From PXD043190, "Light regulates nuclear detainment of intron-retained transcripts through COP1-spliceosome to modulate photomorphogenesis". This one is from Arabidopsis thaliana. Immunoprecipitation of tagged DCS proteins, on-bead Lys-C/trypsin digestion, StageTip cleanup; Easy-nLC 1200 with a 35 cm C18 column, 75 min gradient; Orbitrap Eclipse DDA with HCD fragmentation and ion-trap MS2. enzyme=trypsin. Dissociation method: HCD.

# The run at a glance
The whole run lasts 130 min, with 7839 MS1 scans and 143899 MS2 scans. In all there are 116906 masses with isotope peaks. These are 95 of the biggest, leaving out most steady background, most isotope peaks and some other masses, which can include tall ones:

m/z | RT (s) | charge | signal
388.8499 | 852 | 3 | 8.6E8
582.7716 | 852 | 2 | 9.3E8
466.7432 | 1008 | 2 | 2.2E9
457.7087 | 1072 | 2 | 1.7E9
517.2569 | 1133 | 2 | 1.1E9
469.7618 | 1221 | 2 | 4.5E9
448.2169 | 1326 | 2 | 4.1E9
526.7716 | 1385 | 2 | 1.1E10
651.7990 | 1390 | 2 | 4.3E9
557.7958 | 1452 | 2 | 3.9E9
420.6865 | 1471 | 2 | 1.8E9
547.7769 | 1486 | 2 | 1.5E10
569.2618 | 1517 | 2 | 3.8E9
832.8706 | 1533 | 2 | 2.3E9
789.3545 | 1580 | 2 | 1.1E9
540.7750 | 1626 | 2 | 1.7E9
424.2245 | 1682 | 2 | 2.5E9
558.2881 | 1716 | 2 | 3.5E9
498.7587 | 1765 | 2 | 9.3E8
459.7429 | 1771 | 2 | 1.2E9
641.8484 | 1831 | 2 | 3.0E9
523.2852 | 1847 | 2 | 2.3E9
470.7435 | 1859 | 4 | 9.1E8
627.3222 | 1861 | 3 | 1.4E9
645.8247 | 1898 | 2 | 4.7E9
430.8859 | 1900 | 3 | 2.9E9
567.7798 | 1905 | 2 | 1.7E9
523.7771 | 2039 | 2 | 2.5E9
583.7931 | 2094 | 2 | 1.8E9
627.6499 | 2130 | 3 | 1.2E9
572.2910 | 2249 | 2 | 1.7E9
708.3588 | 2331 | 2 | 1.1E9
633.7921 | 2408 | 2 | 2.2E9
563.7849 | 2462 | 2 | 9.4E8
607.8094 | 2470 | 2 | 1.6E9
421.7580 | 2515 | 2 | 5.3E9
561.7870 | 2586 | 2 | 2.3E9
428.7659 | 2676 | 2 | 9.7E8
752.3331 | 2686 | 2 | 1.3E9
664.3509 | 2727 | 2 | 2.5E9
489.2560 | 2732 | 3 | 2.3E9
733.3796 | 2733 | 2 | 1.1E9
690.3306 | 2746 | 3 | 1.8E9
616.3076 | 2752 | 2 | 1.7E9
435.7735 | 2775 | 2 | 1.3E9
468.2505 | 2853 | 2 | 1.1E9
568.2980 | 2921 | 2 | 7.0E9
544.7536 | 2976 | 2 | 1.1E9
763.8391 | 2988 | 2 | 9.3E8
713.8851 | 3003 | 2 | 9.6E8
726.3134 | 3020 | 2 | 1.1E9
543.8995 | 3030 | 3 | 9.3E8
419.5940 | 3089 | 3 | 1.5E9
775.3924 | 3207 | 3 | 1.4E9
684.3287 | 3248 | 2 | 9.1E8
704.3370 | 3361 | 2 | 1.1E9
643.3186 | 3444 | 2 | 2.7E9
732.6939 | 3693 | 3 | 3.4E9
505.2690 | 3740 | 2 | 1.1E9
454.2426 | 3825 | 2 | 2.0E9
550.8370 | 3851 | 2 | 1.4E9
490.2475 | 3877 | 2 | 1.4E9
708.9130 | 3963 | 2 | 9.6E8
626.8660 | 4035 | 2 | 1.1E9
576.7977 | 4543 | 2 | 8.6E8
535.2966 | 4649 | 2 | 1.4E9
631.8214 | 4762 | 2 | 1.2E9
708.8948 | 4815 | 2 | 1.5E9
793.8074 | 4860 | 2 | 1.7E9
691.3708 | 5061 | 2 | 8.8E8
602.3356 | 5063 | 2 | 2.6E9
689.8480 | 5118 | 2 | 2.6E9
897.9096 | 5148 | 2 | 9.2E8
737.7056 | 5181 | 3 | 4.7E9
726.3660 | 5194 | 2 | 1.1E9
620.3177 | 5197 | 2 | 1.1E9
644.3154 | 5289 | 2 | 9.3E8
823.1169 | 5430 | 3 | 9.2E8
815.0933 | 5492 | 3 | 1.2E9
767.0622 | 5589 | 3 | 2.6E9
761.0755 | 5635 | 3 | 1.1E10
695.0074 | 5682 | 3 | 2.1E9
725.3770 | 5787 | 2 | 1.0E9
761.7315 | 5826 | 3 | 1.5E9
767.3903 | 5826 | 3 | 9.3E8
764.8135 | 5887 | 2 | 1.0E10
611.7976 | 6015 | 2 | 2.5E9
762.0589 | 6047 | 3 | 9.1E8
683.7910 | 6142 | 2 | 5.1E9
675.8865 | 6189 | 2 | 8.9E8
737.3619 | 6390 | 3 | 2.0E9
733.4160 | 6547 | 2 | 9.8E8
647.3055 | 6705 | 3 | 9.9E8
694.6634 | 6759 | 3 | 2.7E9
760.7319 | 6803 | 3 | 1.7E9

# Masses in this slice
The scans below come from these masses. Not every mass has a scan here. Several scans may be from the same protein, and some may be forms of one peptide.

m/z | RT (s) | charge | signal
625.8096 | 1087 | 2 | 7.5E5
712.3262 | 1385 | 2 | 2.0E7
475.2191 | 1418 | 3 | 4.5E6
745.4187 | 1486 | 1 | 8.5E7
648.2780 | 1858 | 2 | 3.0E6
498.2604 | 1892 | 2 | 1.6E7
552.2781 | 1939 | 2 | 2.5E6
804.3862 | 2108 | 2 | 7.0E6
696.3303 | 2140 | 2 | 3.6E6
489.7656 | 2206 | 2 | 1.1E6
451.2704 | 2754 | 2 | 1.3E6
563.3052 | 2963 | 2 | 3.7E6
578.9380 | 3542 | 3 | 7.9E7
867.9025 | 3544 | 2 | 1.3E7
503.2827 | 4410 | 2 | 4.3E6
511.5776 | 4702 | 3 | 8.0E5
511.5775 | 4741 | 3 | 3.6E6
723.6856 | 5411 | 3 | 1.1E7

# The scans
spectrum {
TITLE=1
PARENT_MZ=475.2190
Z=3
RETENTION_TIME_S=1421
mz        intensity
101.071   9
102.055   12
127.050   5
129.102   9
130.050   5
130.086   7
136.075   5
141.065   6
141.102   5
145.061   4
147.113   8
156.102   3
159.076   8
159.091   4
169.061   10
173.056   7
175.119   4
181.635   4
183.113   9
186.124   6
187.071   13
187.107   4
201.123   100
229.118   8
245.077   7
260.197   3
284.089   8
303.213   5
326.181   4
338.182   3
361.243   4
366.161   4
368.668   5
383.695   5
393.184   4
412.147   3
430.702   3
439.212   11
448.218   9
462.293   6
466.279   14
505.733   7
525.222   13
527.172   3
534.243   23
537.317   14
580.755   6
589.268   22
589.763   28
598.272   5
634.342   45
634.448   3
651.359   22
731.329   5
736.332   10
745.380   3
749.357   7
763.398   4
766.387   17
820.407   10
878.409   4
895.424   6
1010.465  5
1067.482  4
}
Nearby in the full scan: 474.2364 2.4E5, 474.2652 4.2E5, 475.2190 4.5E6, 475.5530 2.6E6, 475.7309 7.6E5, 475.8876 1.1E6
What it could be: {"DLQGDEDNAYRK": 0.99}
From: Small ribosomal subunit protein eS1z (RPS3AA, Q9CAV0)
Peaks accounted for: {"y1": 147.11, "y2": 303.21, "y3": 466.28, "y4": 537.32, "y5": 651.36, "y5²⁺": 326.18, "y6": 766.39, "y6²⁺": 383.70, "y7": 895.42, "y7²⁺": 448.22, "y8": 1010.47, "y8²⁺": 505.73, "y9": 1067.48, "y9²⁺": 534.24, "y10²⁺": 598.27, "b2": 229.12, "y1-H2O": 129.10, "y1-NH3": 130.09, "y5-NH3": 634.34, "y6-NH3": 749.36, "y7-NH3": 878.41, "y7-H2O²⁺": 439.21, "y10-H2O²⁺": 589.27, "y10-NH3²⁺": 589.76, "a2": 201.12, "int(GD-CO)": 145.06, "int(GD)": 173.06, "int(DE)": 245.08, "imm(Q)": 101.07, "imm(E)": 102.06, "imm(Y)": 136.08}

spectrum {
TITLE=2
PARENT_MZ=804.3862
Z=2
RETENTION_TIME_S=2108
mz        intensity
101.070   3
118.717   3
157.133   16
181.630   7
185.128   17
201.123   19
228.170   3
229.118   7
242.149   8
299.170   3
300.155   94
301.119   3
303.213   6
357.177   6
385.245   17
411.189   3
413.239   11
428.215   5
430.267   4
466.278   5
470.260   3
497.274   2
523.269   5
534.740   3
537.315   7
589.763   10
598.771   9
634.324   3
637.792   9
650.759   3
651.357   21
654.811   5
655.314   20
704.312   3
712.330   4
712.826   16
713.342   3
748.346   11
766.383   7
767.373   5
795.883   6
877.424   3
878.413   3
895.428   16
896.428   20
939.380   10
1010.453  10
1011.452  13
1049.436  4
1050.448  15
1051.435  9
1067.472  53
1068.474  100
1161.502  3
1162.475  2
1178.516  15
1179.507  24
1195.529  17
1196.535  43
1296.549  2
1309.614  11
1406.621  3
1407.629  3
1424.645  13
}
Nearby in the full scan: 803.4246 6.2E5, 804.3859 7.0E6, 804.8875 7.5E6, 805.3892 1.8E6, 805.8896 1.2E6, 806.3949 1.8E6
Against scan 1, the neutral mass is about 184.12 Da heavier. Recurring here: scan 1's y2, y3, y4, y5, y6, y7, y8 and y9. Shifted by that mass: scan 1's b2 to 413.24 (b4 here).
What it could be: {"LADLQGDEDNAYRK": 0.99}
From: Small ribosomal subunit protein eS1z (RPS3AA, Q9CAV0)
Peaks accounted for: {"y2": 303.21, "y3": 466.28, "y4": 537.32, "y5": 651.36, "y6": 766.38, "y7": 895.43, "y8": 1010.45, "y9": 1067.47, "y10": 1195.53, "y11²⁺": 654.81, "y12²⁺": 712.33, "b2": 185.13, "b3": 300.16, "b4": 413.24, "b7": 713.34, "y5-NH3": 634.32, "y7-H2O": 877.42, "y9-NH3": 1050.45, "y10-NH3": 1178.52, "y10-NH3²⁺": 589.76, "y12-NH3": 1406.62, "a2": 157.13, "a4": 385.25, "int(DL-CO)": 201.12, "int(DL)": 229.12, "int(LQ)": 242.15, "int(LQG)": 299.17, "int(DLQ)": 357.18, "int(ADLQ)": 428.22, "imm(Q)": 101.07, "y12-NH3 isotope": 1407.63}

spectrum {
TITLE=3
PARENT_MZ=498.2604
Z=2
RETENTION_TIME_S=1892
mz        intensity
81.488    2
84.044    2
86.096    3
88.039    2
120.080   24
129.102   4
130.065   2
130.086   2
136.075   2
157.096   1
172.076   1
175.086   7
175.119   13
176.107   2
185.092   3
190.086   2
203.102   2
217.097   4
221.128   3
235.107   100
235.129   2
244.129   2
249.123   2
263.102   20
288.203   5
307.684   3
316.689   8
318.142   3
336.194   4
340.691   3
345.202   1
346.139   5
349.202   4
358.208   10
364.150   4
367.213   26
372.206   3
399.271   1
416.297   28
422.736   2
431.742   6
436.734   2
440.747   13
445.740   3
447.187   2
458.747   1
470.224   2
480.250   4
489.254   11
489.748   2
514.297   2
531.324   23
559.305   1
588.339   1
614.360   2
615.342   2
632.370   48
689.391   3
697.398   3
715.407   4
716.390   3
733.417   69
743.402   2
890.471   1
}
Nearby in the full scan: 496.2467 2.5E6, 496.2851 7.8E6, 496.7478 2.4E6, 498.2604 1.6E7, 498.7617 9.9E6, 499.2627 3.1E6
What it could be: {"DFTTDKLR": 0.99}
From: Small ribosomal subunit protein eS1z (RPS3AA, Q9CAV0) (or a close relative)
Peaks accounted for: {"y1": 175.12, "y2": 288.20, "y3": 416.30, "y4": 531.32, "y5": 632.37, "y5²⁺": 316.69, "y6": 733.42, "y6²⁺": 367.21, "y7²⁺": 440.75, "b2": 263.10, "b3": 364.15, "y3-NH3": 399.27, "y4-NH3": 514.30, "y5-H2O": 614.36, "y5-NH3": 615.34, "y5-H2O²⁺": 307.68, "y6-H2O": 715.41, "y6-NH3": 716.39, "y6-H2O²⁺": 358.21, "y7-H2O²⁺": 431.74, "b3-H2O": 346.14, "b4-H2O": 447.19, "a1": 88.04, "a2": 235.11, "precursor-H2O²⁺": 489.25, "precursor-NH3²⁺": 489.75, "int(TT-H2O)": 185.09, "int(TT)": 203.10, "int(FT-CO)": 221.13, "int(DK)": 244.13, "int(FT)": 249.12, "imm(L/I)": 86.10, "imm(F)": 120.08}

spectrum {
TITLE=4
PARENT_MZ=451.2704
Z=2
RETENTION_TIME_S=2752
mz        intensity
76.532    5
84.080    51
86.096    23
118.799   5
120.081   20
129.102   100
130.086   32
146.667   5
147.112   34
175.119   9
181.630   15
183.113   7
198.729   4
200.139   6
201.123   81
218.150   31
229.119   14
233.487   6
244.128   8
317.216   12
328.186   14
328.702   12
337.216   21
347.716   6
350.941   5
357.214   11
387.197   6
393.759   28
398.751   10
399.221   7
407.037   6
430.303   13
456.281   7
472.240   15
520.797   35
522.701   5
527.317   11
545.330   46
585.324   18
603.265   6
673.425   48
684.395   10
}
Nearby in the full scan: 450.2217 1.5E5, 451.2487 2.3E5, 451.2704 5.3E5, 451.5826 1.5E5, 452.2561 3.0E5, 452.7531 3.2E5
What it could be: {"DLKDLVAK": 0.99}
From: Small ribosomal subunit protein eS1z (RPS3AA, Q9CAV0)
Peaks accounted for: {"y1": 147.11, "y2": 218.15, "y3": 317.22, "y4": 430.30, "y5": 545.33, "y6": 673.43, "y6²⁺": 337.22, "y7²⁺": 393.76, "b2": 229.12, "b3": 357.21, "b4": 472.24, "b5": 585.32, "b6": 684.40, "y1-H2O": 129.10, "y1-NH3": 130.09, "y2-H2O": 200.14, "y5-H2O": 527.32, "y6-NH3²⁺": 328.70, "a2": 201.12, "int(KD)": 244.13, "int(DLV)": 328.19, "int(KDLV)": 456.28, "imm(K-NH3)": 84.08, "imm(L/I)": 86.10}

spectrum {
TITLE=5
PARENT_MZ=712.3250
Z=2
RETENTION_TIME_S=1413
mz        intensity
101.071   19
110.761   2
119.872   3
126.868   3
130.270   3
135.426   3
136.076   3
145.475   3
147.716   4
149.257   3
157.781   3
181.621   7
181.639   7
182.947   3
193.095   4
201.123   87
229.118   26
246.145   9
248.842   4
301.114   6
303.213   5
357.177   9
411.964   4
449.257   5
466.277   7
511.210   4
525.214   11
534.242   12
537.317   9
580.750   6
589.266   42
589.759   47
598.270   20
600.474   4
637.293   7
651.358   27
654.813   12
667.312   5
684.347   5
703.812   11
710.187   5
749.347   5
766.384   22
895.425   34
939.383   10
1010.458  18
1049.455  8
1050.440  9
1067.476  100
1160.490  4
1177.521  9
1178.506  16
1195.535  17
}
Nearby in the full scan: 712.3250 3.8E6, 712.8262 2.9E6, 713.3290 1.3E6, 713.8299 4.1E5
Same neutral mass as scan 1, in a different charge state and at about the same time. Shared peaks include scan 1's y4, y5, y6, y7, y8, y9, y9²⁺ and y10²⁺.
What it could be: {"DLQGDEDNAYRK": 0.99}
From: Small ribosomal subunit protein eS1z (RPS3AA, Q9CAV0)
Peaks accounted for: {"y2": 303.21, "y3": 466.28, "y4": 537.32, "y5": 651.36, "y6": 766.38, "y7": 895.43, "y8": 1010.46, "y9": 1067.48, "y9²⁺": 534.24, "y10": 1195.54, "y10²⁺": 598.27, "y11²⁺": 654.81, "b2": 229.12, "b3": 357.18, "y9-NH3": 1050.44, "y10-H2O": 1177.52, "y10-NH3": 1178.51, "y10-H2O²⁺": 589.27, "y10-NH3²⁺": 589.76, "b5-H2O": 511.21, "a2": 201.12, "precursor-NH3²⁺": 703.81, "int(QGD)": 301.11, "imm(Q)": 101.07, "imm(Y)": 136.08}

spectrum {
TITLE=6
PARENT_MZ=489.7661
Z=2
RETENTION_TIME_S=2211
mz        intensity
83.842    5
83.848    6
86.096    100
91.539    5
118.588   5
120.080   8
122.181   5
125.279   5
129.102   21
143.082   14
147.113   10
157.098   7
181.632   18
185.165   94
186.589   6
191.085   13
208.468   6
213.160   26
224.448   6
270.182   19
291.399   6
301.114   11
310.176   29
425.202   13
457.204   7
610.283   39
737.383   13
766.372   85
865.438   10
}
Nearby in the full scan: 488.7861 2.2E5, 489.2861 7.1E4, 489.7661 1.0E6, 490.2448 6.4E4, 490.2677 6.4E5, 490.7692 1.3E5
What it could be: {"IVGVGGADYK": 0.99}
From: Protein BONZAI 2 (BON2, Q5S1W2)
Peaks accounted for: {"y1": 147.11, "y2": 310.18, "y3": 425.20, "y6": 610.28, "y8": 766.37, "y9": 865.44, "b2": 213.16, "b3": 270.18, "y1-H2O": 129.10, "a2": 185.17, "int(VG)": 157.10, "int(GGAD)": 301.11, "imm(L/I)": 86.10}

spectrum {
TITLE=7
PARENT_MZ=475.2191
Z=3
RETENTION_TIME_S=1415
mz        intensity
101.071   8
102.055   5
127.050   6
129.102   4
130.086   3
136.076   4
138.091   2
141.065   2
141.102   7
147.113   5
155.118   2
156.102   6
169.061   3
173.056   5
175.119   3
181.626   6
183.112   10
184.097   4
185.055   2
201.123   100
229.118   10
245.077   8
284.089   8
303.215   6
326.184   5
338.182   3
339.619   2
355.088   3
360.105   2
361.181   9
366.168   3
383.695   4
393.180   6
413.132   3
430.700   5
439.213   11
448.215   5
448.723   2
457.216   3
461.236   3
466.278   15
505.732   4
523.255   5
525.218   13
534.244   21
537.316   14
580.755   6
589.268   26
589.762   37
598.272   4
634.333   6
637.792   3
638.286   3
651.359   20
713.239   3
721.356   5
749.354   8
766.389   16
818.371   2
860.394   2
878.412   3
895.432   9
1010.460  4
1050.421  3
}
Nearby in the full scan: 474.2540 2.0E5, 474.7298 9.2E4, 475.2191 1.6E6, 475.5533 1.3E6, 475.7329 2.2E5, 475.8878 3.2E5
The same neutral mass as scan 5, at another charge and at about the same time. The peaks in common include scan 5's y3, y4, y5, y6, y7, y8, y9²⁺ and y10²⁺.
What it could be: {"DLQGDEDNAYRK": 0.99}
From: Small ribosomal subunit protein eS1z (RPS3AA, Q9CAV0)
Peaks accounted for: {"y1": 147.11, "y2": 303.22, "y3": 466.28, "y4": 537.32, "y5": 651.36, "y5²⁺": 326.18, "y6": 766.39, "y6²⁺": 383.70, "y7": 895.43, "y7²⁺": 448.22, "y8": 1010.46, "y8²⁺": 505.73, "y9²⁺": 534.24, "y10²⁺": 598.27, "b2": 229.12, "y1-H2O": 129.10, "y1-NH3": 130.09, "y5-NH3": 634.33, "y6-NH3": 749.35, "y7-NH3": 878.41, "y7-H2O²⁺": 439.21, "y10-H2O²⁺": 589.27, "y10-NH3²⁺": 589.76, "a2": 201.12, "int(GD)": 173.06, "int(DE)": 245.08, "int(DED)": 360.11, "imm(Q)": 101.07, "imm(E)": 102.06, "imm(Y)": 136.08}

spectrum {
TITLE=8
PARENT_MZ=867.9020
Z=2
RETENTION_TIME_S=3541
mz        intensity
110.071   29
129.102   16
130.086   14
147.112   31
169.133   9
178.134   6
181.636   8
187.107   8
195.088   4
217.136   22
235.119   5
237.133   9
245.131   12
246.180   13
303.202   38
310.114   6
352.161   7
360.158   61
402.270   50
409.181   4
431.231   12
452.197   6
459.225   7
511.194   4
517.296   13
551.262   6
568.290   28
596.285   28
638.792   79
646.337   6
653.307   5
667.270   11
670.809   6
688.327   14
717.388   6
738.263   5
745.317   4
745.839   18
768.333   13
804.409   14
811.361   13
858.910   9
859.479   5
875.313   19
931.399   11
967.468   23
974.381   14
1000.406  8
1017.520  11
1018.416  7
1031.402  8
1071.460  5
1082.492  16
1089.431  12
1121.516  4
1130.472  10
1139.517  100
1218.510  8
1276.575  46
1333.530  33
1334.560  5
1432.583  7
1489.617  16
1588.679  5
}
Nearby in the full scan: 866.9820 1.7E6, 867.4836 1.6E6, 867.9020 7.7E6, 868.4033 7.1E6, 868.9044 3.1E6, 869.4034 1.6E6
What it could be: {"LMDVHGDYSAEDVGVK": 0.99}
From: Small ribosomal subunit protein eS1z (RPS3AA, Q9CAV0)
Peaks accounted for: {"y1": 147.11, "y2": 246.18, "y3": 303.20, "y4": 402.27, "y5": 517.30, "y6": 646.34, "y8": 804.41, "y9": 967.47, "y10": 1082.49, "y11": 1139.52, "y12": 1276.58, "y12²⁺": 638.79, "y13²⁺": 688.33, "y14²⁺": 745.84, "y15²⁺": 811.36, "b2": 245.13, "b3": 360.16, "b4": 459.23, "b5": 596.29, "b6": 653.31, "b7": 768.33, "b8": 931.40, "b9": 1018.42, "b11": 1218.51, "b12": 1333.53, "b12²⁺": 667.27, "b14": 1489.62, "b14²⁺": 745.32, "b15": 1588.68, "y1-H2O": 129.10, "y1-NH3": 130.09, "y11-H2O": 1121.52, "b9-H2O": 1000.41, "b10-H2O": 1071.46, "a2": 217.14, "a4": 431.23, "a5": 568.29, "int(HG)": 195.09, "int(VH)": 237.13, "int(HGD)": 310.11, "int(DVH)": 352.16, "int(DVHG)": 409.18, "imm(H)": 110.07}

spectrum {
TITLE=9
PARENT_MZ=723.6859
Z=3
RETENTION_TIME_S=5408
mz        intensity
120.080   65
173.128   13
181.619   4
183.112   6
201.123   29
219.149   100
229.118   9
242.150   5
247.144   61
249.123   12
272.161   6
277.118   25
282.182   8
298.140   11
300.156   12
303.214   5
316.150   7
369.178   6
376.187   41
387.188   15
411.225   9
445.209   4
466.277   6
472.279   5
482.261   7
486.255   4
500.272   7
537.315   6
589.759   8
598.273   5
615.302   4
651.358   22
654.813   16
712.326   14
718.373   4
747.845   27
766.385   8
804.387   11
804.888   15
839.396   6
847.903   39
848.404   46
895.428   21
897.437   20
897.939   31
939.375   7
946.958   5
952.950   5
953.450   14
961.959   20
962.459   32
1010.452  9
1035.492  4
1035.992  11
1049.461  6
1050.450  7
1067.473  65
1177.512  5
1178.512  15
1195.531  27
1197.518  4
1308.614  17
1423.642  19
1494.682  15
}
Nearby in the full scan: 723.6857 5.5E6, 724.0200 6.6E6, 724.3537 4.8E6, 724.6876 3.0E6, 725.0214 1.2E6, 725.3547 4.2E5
Compared with scan 2, the neutral mass is about 561.28 Da heavier. Recurring here: that scan's y5, y6, y7, y8, y9, y10, y11²⁺ and y12²⁺.
What it could be: {"VFEVSLADLQGDEDNAYRK": 0.99}
From: Small ribosomal subunit protein eS1z (RPS3AA, Q9CAV0)
Peaks accounted for: {"y2": 303.21, "y3": 466.28, "y4": 537.32, "y5": 651.36, "y6": 766.39, "y7": 895.43, "y8": 1010.45, "y9": 1067.47, "y10": 1195.53, "y10²⁺": 598.27, "y11": 1308.61, "y11²⁺": 654.81, "y12": 1423.64, "y12²⁺": 712.33, "y13": 1494.68, "y13²⁺": 747.85, "y14²⁺": 804.39, "y15²⁺": 847.90, "y16²⁺": 897.44, "y17²⁺": 961.96, "y18²⁺": 1035.49, "b2": 247.14, "b3": 376.19, "y9-H2O": 1049.46, "y9-NH3": 1050.45, "y10-NH3": 1178.51, "y10-NH3²⁺": 589.76, "y15-NH3²⁺": 839.40, "y17-H2O²⁺": 952.95, "y17-NH3²⁺": 953.45, "a2": 219.15, "int(SL-CO)": 173.13, "int(SL-H2O)": 183.11, "int(SL)": 201.12, "int(EV)": 229.12, "int(LQ)": 242.15, "int(FE-CO)": 249.12, "int(SLA)": 272.16, "int(FE)": 277.12, "int(EVS-H2O)": 298.14, "int(LAD)": 300.16, "int(EVS)": 316.15, "int(SLAD)": 387.19, "imm(F)": 120.08, "y14²⁺ isotope": 804.89, "y15²⁺ isotope": 848.40, "y16²⁺ isotope": 897.94, "y17²⁺ isotope": 962.46}

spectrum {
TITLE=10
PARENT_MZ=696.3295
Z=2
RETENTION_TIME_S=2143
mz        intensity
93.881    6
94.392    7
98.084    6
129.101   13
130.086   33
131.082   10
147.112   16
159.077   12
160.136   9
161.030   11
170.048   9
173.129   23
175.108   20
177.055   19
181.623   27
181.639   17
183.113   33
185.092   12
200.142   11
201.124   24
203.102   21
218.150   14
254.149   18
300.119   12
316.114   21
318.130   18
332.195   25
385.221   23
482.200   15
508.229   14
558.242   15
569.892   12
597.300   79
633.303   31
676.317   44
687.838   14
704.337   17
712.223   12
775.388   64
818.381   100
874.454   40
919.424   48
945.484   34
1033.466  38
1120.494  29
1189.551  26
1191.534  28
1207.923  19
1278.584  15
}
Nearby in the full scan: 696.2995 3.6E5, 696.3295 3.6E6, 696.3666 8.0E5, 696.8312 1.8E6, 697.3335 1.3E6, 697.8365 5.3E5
What it could be: {"TTDEAVVAEEEAK": 0.99}
From: Glutathione S-transferase F2 (GSTF2, P46422)
Peaks accounted for: {"y1": 147.11, "y2": 218.15, "y6": 676.32, "y7": 775.39, "y8": 874.45, "y9": 945.48, "y11": 1189.55, "b2": 203.10, "b3": 318.13, "y1-H2O": 129.10, "y1-NH3": 130.09, "y2-NH3": 201.12, "b2-H2O": 185.09, "b3-H2O": 300.12, "a2": 175.11, "int(DEA)": 316.11}

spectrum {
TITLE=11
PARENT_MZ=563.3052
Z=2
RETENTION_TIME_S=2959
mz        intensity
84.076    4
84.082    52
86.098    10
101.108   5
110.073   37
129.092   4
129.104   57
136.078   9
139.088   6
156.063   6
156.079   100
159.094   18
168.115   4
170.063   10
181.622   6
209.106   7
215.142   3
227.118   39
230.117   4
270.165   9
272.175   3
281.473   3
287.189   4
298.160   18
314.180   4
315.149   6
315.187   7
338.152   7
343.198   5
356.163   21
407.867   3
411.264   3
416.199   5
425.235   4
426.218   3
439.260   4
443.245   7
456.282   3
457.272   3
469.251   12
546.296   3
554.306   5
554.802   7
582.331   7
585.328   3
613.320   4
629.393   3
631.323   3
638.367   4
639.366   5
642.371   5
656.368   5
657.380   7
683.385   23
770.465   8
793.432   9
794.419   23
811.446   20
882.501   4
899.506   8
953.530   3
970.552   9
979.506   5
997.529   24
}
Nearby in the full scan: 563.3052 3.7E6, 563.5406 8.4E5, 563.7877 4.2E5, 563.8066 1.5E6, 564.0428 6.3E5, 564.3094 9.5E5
What it could be: {"KWQTLIEAH": 0.99}
From: Small ribosomal subunit protein eS1z (RPS3AA, Q9CAV0) (or a close relative)
Peaks accounted for: {"y1": 156.08, "y2": 227.12, "y3": 356.16, "y4": 469.25, "y5": 582.33, "y6": 683.39, "y7": 811.45, "y8": 997.53, "b2": 315.19, "b3": 443.25, "b5": 657.38, "b6": 770.47, "b7": 899.51, "b8": 970.55, "y2-H2O": 209.11, "y3-H2O": 338.15, "y7-H2O": 793.43, "y7-NH3": 794.42, "y8-H2O": 979.51, "b2-NH3": 298.16, "b3-H2O": 425.24, "b3-NH3": 426.22, "b5-H2O": 639.37, "b7-NH3": 882.50, "b8-NH3": 953.53, "a1": 101.11, "a2": 287.19, "precursor-H2O²⁺": 554.31, "precursor-NH3²⁺": 554.80, "int(TL)": 215.14, "int(QT)": 230.12, "int(WQ)": 315.15, "int(WQT)": 416.20, "int(TLIE)": 457.27, "imm(K-NH3)": 84.08, "imm(L/I)": 86.10, "imm(H)": 110.07, "imm(W)": 159.09}

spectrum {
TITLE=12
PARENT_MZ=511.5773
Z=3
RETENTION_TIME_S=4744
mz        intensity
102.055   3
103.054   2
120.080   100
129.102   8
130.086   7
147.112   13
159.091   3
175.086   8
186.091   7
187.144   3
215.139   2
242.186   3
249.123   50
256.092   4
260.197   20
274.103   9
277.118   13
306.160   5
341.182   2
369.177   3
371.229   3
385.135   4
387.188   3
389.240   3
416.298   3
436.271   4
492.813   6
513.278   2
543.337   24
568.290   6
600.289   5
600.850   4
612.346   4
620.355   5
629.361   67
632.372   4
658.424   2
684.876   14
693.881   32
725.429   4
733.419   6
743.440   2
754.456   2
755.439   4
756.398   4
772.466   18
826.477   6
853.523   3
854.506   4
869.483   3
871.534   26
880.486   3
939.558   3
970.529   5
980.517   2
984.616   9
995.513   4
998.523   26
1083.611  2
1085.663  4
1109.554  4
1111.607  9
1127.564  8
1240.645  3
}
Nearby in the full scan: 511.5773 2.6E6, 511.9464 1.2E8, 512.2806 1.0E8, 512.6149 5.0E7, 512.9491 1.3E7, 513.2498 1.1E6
Compared with scan 3, the neutral mass is about 537.20 Da heavier. Shared peaks include scan 3's y3, y5 and y6.
What it could be: {"FWGM[Oxidation]DFTTDKLR": 0.85}
From: Small ribosomal subunit protein eS1z (RPS3AA, Q9CAV0) (or a close relative)
Peaks accounted for: {"y3": 416.30, "y5": 632.37, "y6": 733.42, "y7": 880.49, "y8": 995.51, "y10²⁺": 600.29, "y10-CH4SO²⁺": 568.29, "a2": 306.16, "imm(F)": 120.08, "imm(W)": 159.09}

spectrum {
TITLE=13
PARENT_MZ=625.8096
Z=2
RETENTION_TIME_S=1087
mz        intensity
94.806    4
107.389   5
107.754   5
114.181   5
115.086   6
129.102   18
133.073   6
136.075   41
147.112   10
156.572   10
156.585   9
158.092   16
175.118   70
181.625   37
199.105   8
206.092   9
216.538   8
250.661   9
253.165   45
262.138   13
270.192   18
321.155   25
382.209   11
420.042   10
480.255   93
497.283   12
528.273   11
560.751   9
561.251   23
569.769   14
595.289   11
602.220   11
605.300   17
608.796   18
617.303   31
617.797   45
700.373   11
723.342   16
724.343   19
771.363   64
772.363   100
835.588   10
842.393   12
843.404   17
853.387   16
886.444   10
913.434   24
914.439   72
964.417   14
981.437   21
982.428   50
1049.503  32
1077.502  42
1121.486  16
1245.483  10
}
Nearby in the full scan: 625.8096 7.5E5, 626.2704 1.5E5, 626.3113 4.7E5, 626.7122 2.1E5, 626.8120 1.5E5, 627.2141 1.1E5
What it could be: {"LREEQDAAYR": 0.99}
From: Plant UBX domain-containing protein 10 (PUX10, Q9M0N1)
Peaks accounted for: {"y1": 175.12, "y4": 480.26, "y5": 595.29, "y6": 723.34, "y8": 981.44, "b2": 270.19, "b4": 528.27, "b6": 771.36, "b7": 842.39, "b8": 913.43, "y1-NH3": 158.09, "y2-NH3": 321.16, "y9-NH3²⁺": 560.75, "b2-NH3": 253.17, "b3-NH3": 382.21, "precursor-NH3²⁺": 617.30, "imm(Y)": 136.08}

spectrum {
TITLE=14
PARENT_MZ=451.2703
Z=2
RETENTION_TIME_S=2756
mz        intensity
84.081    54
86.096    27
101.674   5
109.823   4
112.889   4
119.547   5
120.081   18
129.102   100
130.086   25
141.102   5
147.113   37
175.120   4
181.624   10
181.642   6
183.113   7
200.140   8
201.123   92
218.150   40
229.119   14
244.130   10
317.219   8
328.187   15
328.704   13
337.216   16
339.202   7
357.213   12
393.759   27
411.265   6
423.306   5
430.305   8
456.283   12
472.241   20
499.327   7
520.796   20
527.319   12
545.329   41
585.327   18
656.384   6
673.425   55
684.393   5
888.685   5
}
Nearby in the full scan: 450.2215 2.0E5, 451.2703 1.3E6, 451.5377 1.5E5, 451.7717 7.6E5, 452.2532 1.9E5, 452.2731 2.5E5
The same precursor as scan 4 and at about the same time. Recurring here: that scan's y1, y2, y3, y4, y5, y6, y6²⁺ and y7²⁺.
What it could be: {"DLKDLVAK": 0.99}
From: Small ribosomal subunit protein eS1z (RPS3AA, Q9CAV0)
Peaks accounted for: {"y1": 147.11, "y2": 218.15, "y3": 317.22, "y4": 430.31, "y5": 545.33, "y6": 673.43, "y6²⁺": 337.22, "y7²⁺": 393.76, "b2": 229.12, "b3": 357.21, "b4": 472.24, "b5": 585.33, "b6": 684.39, "y1-H2O": 129.10, "y1-NH3": 130.09, "y2-H2O": 200.14, "y5-H2O": 527.32, "y6-NH3²⁺": 328.70, "b3-H2O": 339.20, "a2": 201.12, "int(KD)": 244.13, "int(DLV)": 328.19, "int(KDLV)": 456.28, "imm(K-NH3)": 84.08, "imm(L/I)": 86.10}

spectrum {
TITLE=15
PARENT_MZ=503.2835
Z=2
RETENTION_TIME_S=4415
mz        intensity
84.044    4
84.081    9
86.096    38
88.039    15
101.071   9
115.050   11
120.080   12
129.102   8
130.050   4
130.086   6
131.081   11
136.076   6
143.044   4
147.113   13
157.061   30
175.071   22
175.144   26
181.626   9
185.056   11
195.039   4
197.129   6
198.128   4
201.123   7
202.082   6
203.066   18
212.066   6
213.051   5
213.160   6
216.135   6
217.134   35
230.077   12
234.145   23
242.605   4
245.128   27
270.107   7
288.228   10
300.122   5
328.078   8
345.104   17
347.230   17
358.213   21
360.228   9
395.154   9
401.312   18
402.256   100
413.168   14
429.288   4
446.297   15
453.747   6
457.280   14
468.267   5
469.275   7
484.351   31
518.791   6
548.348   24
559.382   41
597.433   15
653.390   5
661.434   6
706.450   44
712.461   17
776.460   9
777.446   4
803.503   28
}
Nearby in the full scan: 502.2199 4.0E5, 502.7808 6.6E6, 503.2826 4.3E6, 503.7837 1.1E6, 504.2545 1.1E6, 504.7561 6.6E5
What it could be: {"SDPFLVISK": 0.99}
From: Protein BONZAI 2 (BON2, Q5S1W2)
Peaks accounted for: {"y1": 147.11, "y2": 234.15, "y3": 347.23, "y4": 446.30, "y5": 559.38, "y6": 706.45, "y7": 803.50, "y7²⁺": 402.26, "b2": 203.07, "b3": 300.12, "y1-H2O": 129.10, "y1-NH3": 130.09, "y2-H2O": 216.14, "b2-H2O": 185.06, "a2": 175.07, "int(IS)": 201.12, "int(LV)": 213.16, "int(PF-CO)": 217.13, "int(PF)": 245.13, "int(PFL)": 358.21, "int(FLV)": 360.23, "int(PFLV)": 457.28, "imm(K-NH3)": 84.08, "imm(L/I)": 86.10, "imm(D)": 88.04, "imm(F)": 120.08}

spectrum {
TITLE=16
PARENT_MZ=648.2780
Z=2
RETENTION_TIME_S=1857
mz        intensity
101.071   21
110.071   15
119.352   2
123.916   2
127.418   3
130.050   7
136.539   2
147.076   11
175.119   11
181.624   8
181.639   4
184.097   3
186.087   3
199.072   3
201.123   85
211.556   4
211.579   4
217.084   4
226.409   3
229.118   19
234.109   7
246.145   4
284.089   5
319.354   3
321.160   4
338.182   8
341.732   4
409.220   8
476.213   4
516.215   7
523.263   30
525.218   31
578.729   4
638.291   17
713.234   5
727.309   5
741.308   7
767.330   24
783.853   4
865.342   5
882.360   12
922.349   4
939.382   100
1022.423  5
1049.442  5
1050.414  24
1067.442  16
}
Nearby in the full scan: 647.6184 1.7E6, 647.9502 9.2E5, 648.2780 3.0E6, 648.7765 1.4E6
Compared with scan 1, the neutral mass is about 128.09 Da lighter. Shared peaks include scan 1's b2. Shifted by that mass: that scan's y2 to 175.12 (y1 here), y3 to 338.18 (y2 here), y4 to 409.22 (y3 here), y5 to 523.26 (y4 here), y6 to 638.29 (y5 here).
What it could be: {"DLQGDEDNAYR": 0.99}
From: Small ribosomal subunit protein eS1z (RPS3AA, Q9CAV0)
Peaks accounted for: {"y1": 175.12, "y2": 338.18, "y3": 409.22, "y4": 523.26, "y5": 638.29, "y6": 767.33, "y7": 882.36, "y8": 939.38, "y9": 1067.44, "b2": 229.12, "y8-NH3": 922.35, "y9-NH3": 1050.41, "y9-H2O²⁺": 525.22, "a2": 201.12, "int(QG)": 186.09, "imm(Q)": 101.07}

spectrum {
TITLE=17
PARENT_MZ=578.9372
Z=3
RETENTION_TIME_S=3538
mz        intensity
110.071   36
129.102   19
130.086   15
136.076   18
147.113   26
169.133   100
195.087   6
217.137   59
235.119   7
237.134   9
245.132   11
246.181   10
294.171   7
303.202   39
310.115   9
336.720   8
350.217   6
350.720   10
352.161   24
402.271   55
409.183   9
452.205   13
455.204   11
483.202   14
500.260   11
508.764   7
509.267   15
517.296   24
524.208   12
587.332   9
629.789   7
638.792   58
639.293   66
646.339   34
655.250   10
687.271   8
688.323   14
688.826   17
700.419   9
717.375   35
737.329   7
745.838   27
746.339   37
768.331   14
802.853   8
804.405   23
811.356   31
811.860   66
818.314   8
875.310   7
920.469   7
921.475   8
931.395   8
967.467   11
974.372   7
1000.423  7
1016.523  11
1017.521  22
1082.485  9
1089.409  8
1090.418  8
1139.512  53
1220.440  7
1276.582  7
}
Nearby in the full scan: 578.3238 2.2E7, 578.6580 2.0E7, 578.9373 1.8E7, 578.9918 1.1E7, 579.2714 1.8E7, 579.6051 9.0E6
The same neutral mass as scan 8, in a different charge state and at about the same time. The peaks in common include that scan's y9, y10, y11, y12, y12²⁺, y13²⁺, y14²⁺ and y15²⁺.
What it could be: {"LMDVHGDYSAEDVGVK": 0.99}
From: Small ribosomal subunit protein eS1z (RPS3AA, Q9CAV0)
Peaks accounted for: {"y1": 147.11, "y2": 246.18, "y3": 303.20, "y4": 402.27, "y5": 517.30, "y6": 646.34, "y7": 717.38, "y8": 804.41, "y9": 967.47, "y10": 1082.49, "y11": 1139.51, "y12": 1276.58, "y12²⁺": 638.79, "y13²⁺": 688.32, "y14²⁺": 745.84, "y15²⁺": 811.36, "b2": 245.13, "b7": 768.33, "b8": 931.40, "y1-H2O": 129.10, "y1-NH3": 130.09, "y12-H2O²⁺": 629.79, "y14-NH3²⁺": 737.33, "y15-NH3²⁺": 802.85, "b9-H2O": 1000.42, "a2": 217.14, "int(HG)": 195.09, "int(VH)": 237.13, "int(HGD)": 310.12, "int(DVH)": 352.16, "int(DVHG)": 409.18, "int(MDVH)": 483.20, "imm(H)": 110.07, "imm(Y)": 136.08, "y12²⁺ isotope": 639.29, "y13²⁺ isotope": 688.83, "y14²⁺ isotope": 746.34}

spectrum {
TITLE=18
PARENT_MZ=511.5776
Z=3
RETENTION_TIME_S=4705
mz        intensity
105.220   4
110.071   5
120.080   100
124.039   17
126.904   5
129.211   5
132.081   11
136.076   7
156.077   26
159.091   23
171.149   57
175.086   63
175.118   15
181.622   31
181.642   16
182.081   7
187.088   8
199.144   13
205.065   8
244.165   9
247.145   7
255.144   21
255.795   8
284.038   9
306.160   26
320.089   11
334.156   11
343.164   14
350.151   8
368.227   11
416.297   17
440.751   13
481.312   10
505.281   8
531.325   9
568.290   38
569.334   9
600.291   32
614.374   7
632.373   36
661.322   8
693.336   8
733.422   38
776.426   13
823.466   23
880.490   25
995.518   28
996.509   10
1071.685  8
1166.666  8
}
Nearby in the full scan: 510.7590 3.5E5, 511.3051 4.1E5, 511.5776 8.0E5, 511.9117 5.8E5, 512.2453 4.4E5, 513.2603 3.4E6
The same precursor as scan 12. Shared peaks include scan 12's y3, y5, y6, y7, y8 and y10²⁺.
What it could be: {"FWGM[Oxidation]DFTTDKLR": 0.98}
From: Small ribosomal subunit protein eS1z (RPS3AA, Q9CAV0) (or a close relative)
Peaks accounted for: {"y1": 175.12, "y3": 416.30, "y4": 531.33, "y5": 632.37, "y6": 733.42, "y7": 880.49, "y7²⁺": 440.75, "y8": 995.52, "y10²⁺": 600.29, "y11²⁺": 693.34, "b2": 334.16, "y10-CH4SO²⁺": 568.29, "a2": 306.16, "int(GM[Oxidation])": 205.07, "imm(F)": 120.08, "imm(W)": 159.09}

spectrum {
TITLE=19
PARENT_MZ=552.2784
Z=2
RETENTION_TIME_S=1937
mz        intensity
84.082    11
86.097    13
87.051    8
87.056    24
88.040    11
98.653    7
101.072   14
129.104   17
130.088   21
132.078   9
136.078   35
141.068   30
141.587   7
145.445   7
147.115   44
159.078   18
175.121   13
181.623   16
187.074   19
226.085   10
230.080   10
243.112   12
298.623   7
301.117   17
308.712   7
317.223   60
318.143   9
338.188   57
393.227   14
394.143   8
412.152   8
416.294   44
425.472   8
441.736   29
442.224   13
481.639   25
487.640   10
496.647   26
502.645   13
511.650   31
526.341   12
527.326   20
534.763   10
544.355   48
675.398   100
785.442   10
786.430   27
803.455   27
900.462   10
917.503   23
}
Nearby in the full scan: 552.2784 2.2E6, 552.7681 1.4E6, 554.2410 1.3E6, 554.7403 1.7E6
What it could be: {"ADNQMQVGIK": 0.99}
From: Heat shock 70 kDa protein 9, mitochondrial (HSP70-9, Q8GUM2)
Peaks accounted for: {"y1": 147.12, "y3": 317.22, "y4": 416.29, "y5": 544.36, "y6": 675.40, "y7": 803.46, "y8": 917.50, "b2": 187.07, "b3": 301.12, "y1-H2O": 129.10, "y1-NH3": 130.09, "y5-NH3": 527.33, "y7-NH3": 786.43, "y8-NH3": 900.46, "b4-NH3": 412.15, "a2": 159.08, "int(DN)": 230.08, "int(NQ)": 243.11, "imm(K-NH3)": 84.08, "imm(L/I)": 86.10, "imm(N)": 87.06, "imm(D)": 88.04, "imm(Q)": 101.07}

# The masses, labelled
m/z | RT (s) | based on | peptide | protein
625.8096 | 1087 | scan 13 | LREEQDAAYR | PUX10
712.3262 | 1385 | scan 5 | DLQGDEDNAYRK | RPS3AA
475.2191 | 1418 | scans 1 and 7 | DLQGDEDNAYRK | RPS3AA
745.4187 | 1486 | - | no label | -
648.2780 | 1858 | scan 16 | DLQGDEDNAYR | RPS3AA
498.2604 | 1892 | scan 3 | DFTTDKLR | RPS3AA (or a close relative)
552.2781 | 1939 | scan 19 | ADNQMQVGIK | HSP70-9
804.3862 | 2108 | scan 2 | LADLQGDEDNAYRK | RPS3AA
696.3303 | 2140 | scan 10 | TTDEAVVAEEEAK | GSTF2
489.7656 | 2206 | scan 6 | IVGVGGADYK | BON2
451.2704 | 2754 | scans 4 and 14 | DLKDLVAK | RPS3AA
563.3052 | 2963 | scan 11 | KWQTLIEAH | RPS3AA (or a close relative)
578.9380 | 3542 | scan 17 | LMDVHGDYSAEDVGVK | RPS3AA
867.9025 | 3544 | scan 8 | LMDVHGDYSAEDVGVK | RPS3AA
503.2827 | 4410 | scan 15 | SDPFLVISK | BON2
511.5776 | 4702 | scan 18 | FWGM[Oxidation]DFTTDKLR | RPS3AA (or a close relative)
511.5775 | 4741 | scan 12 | FWGM[Oxidation]DFTTDKLR | RPS3AA (or a close relative)
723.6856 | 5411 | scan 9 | VFEVSLADLQGDEDNAYRK | RPS3AA

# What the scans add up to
- Scans 1, 2, 3, 4, 5, 7, 8, 9, 11, 12, 14, 16, 17 and 18: 9 peptides of Small ribosomal subunit protein eS1z (RPS3AA, Q9CAV0). These scans cover residues 65-83, 100-111, 116-124, 180-187 and 228-243 of its 262 residues. 3 of the peptides could also come from a close relative.
- Scans 6 and 15: 2 peptides of Protein BONZAI 2 (BON2, Q5S1W2). These scans cover residues 214-222 and 505-514 of its 586 residues.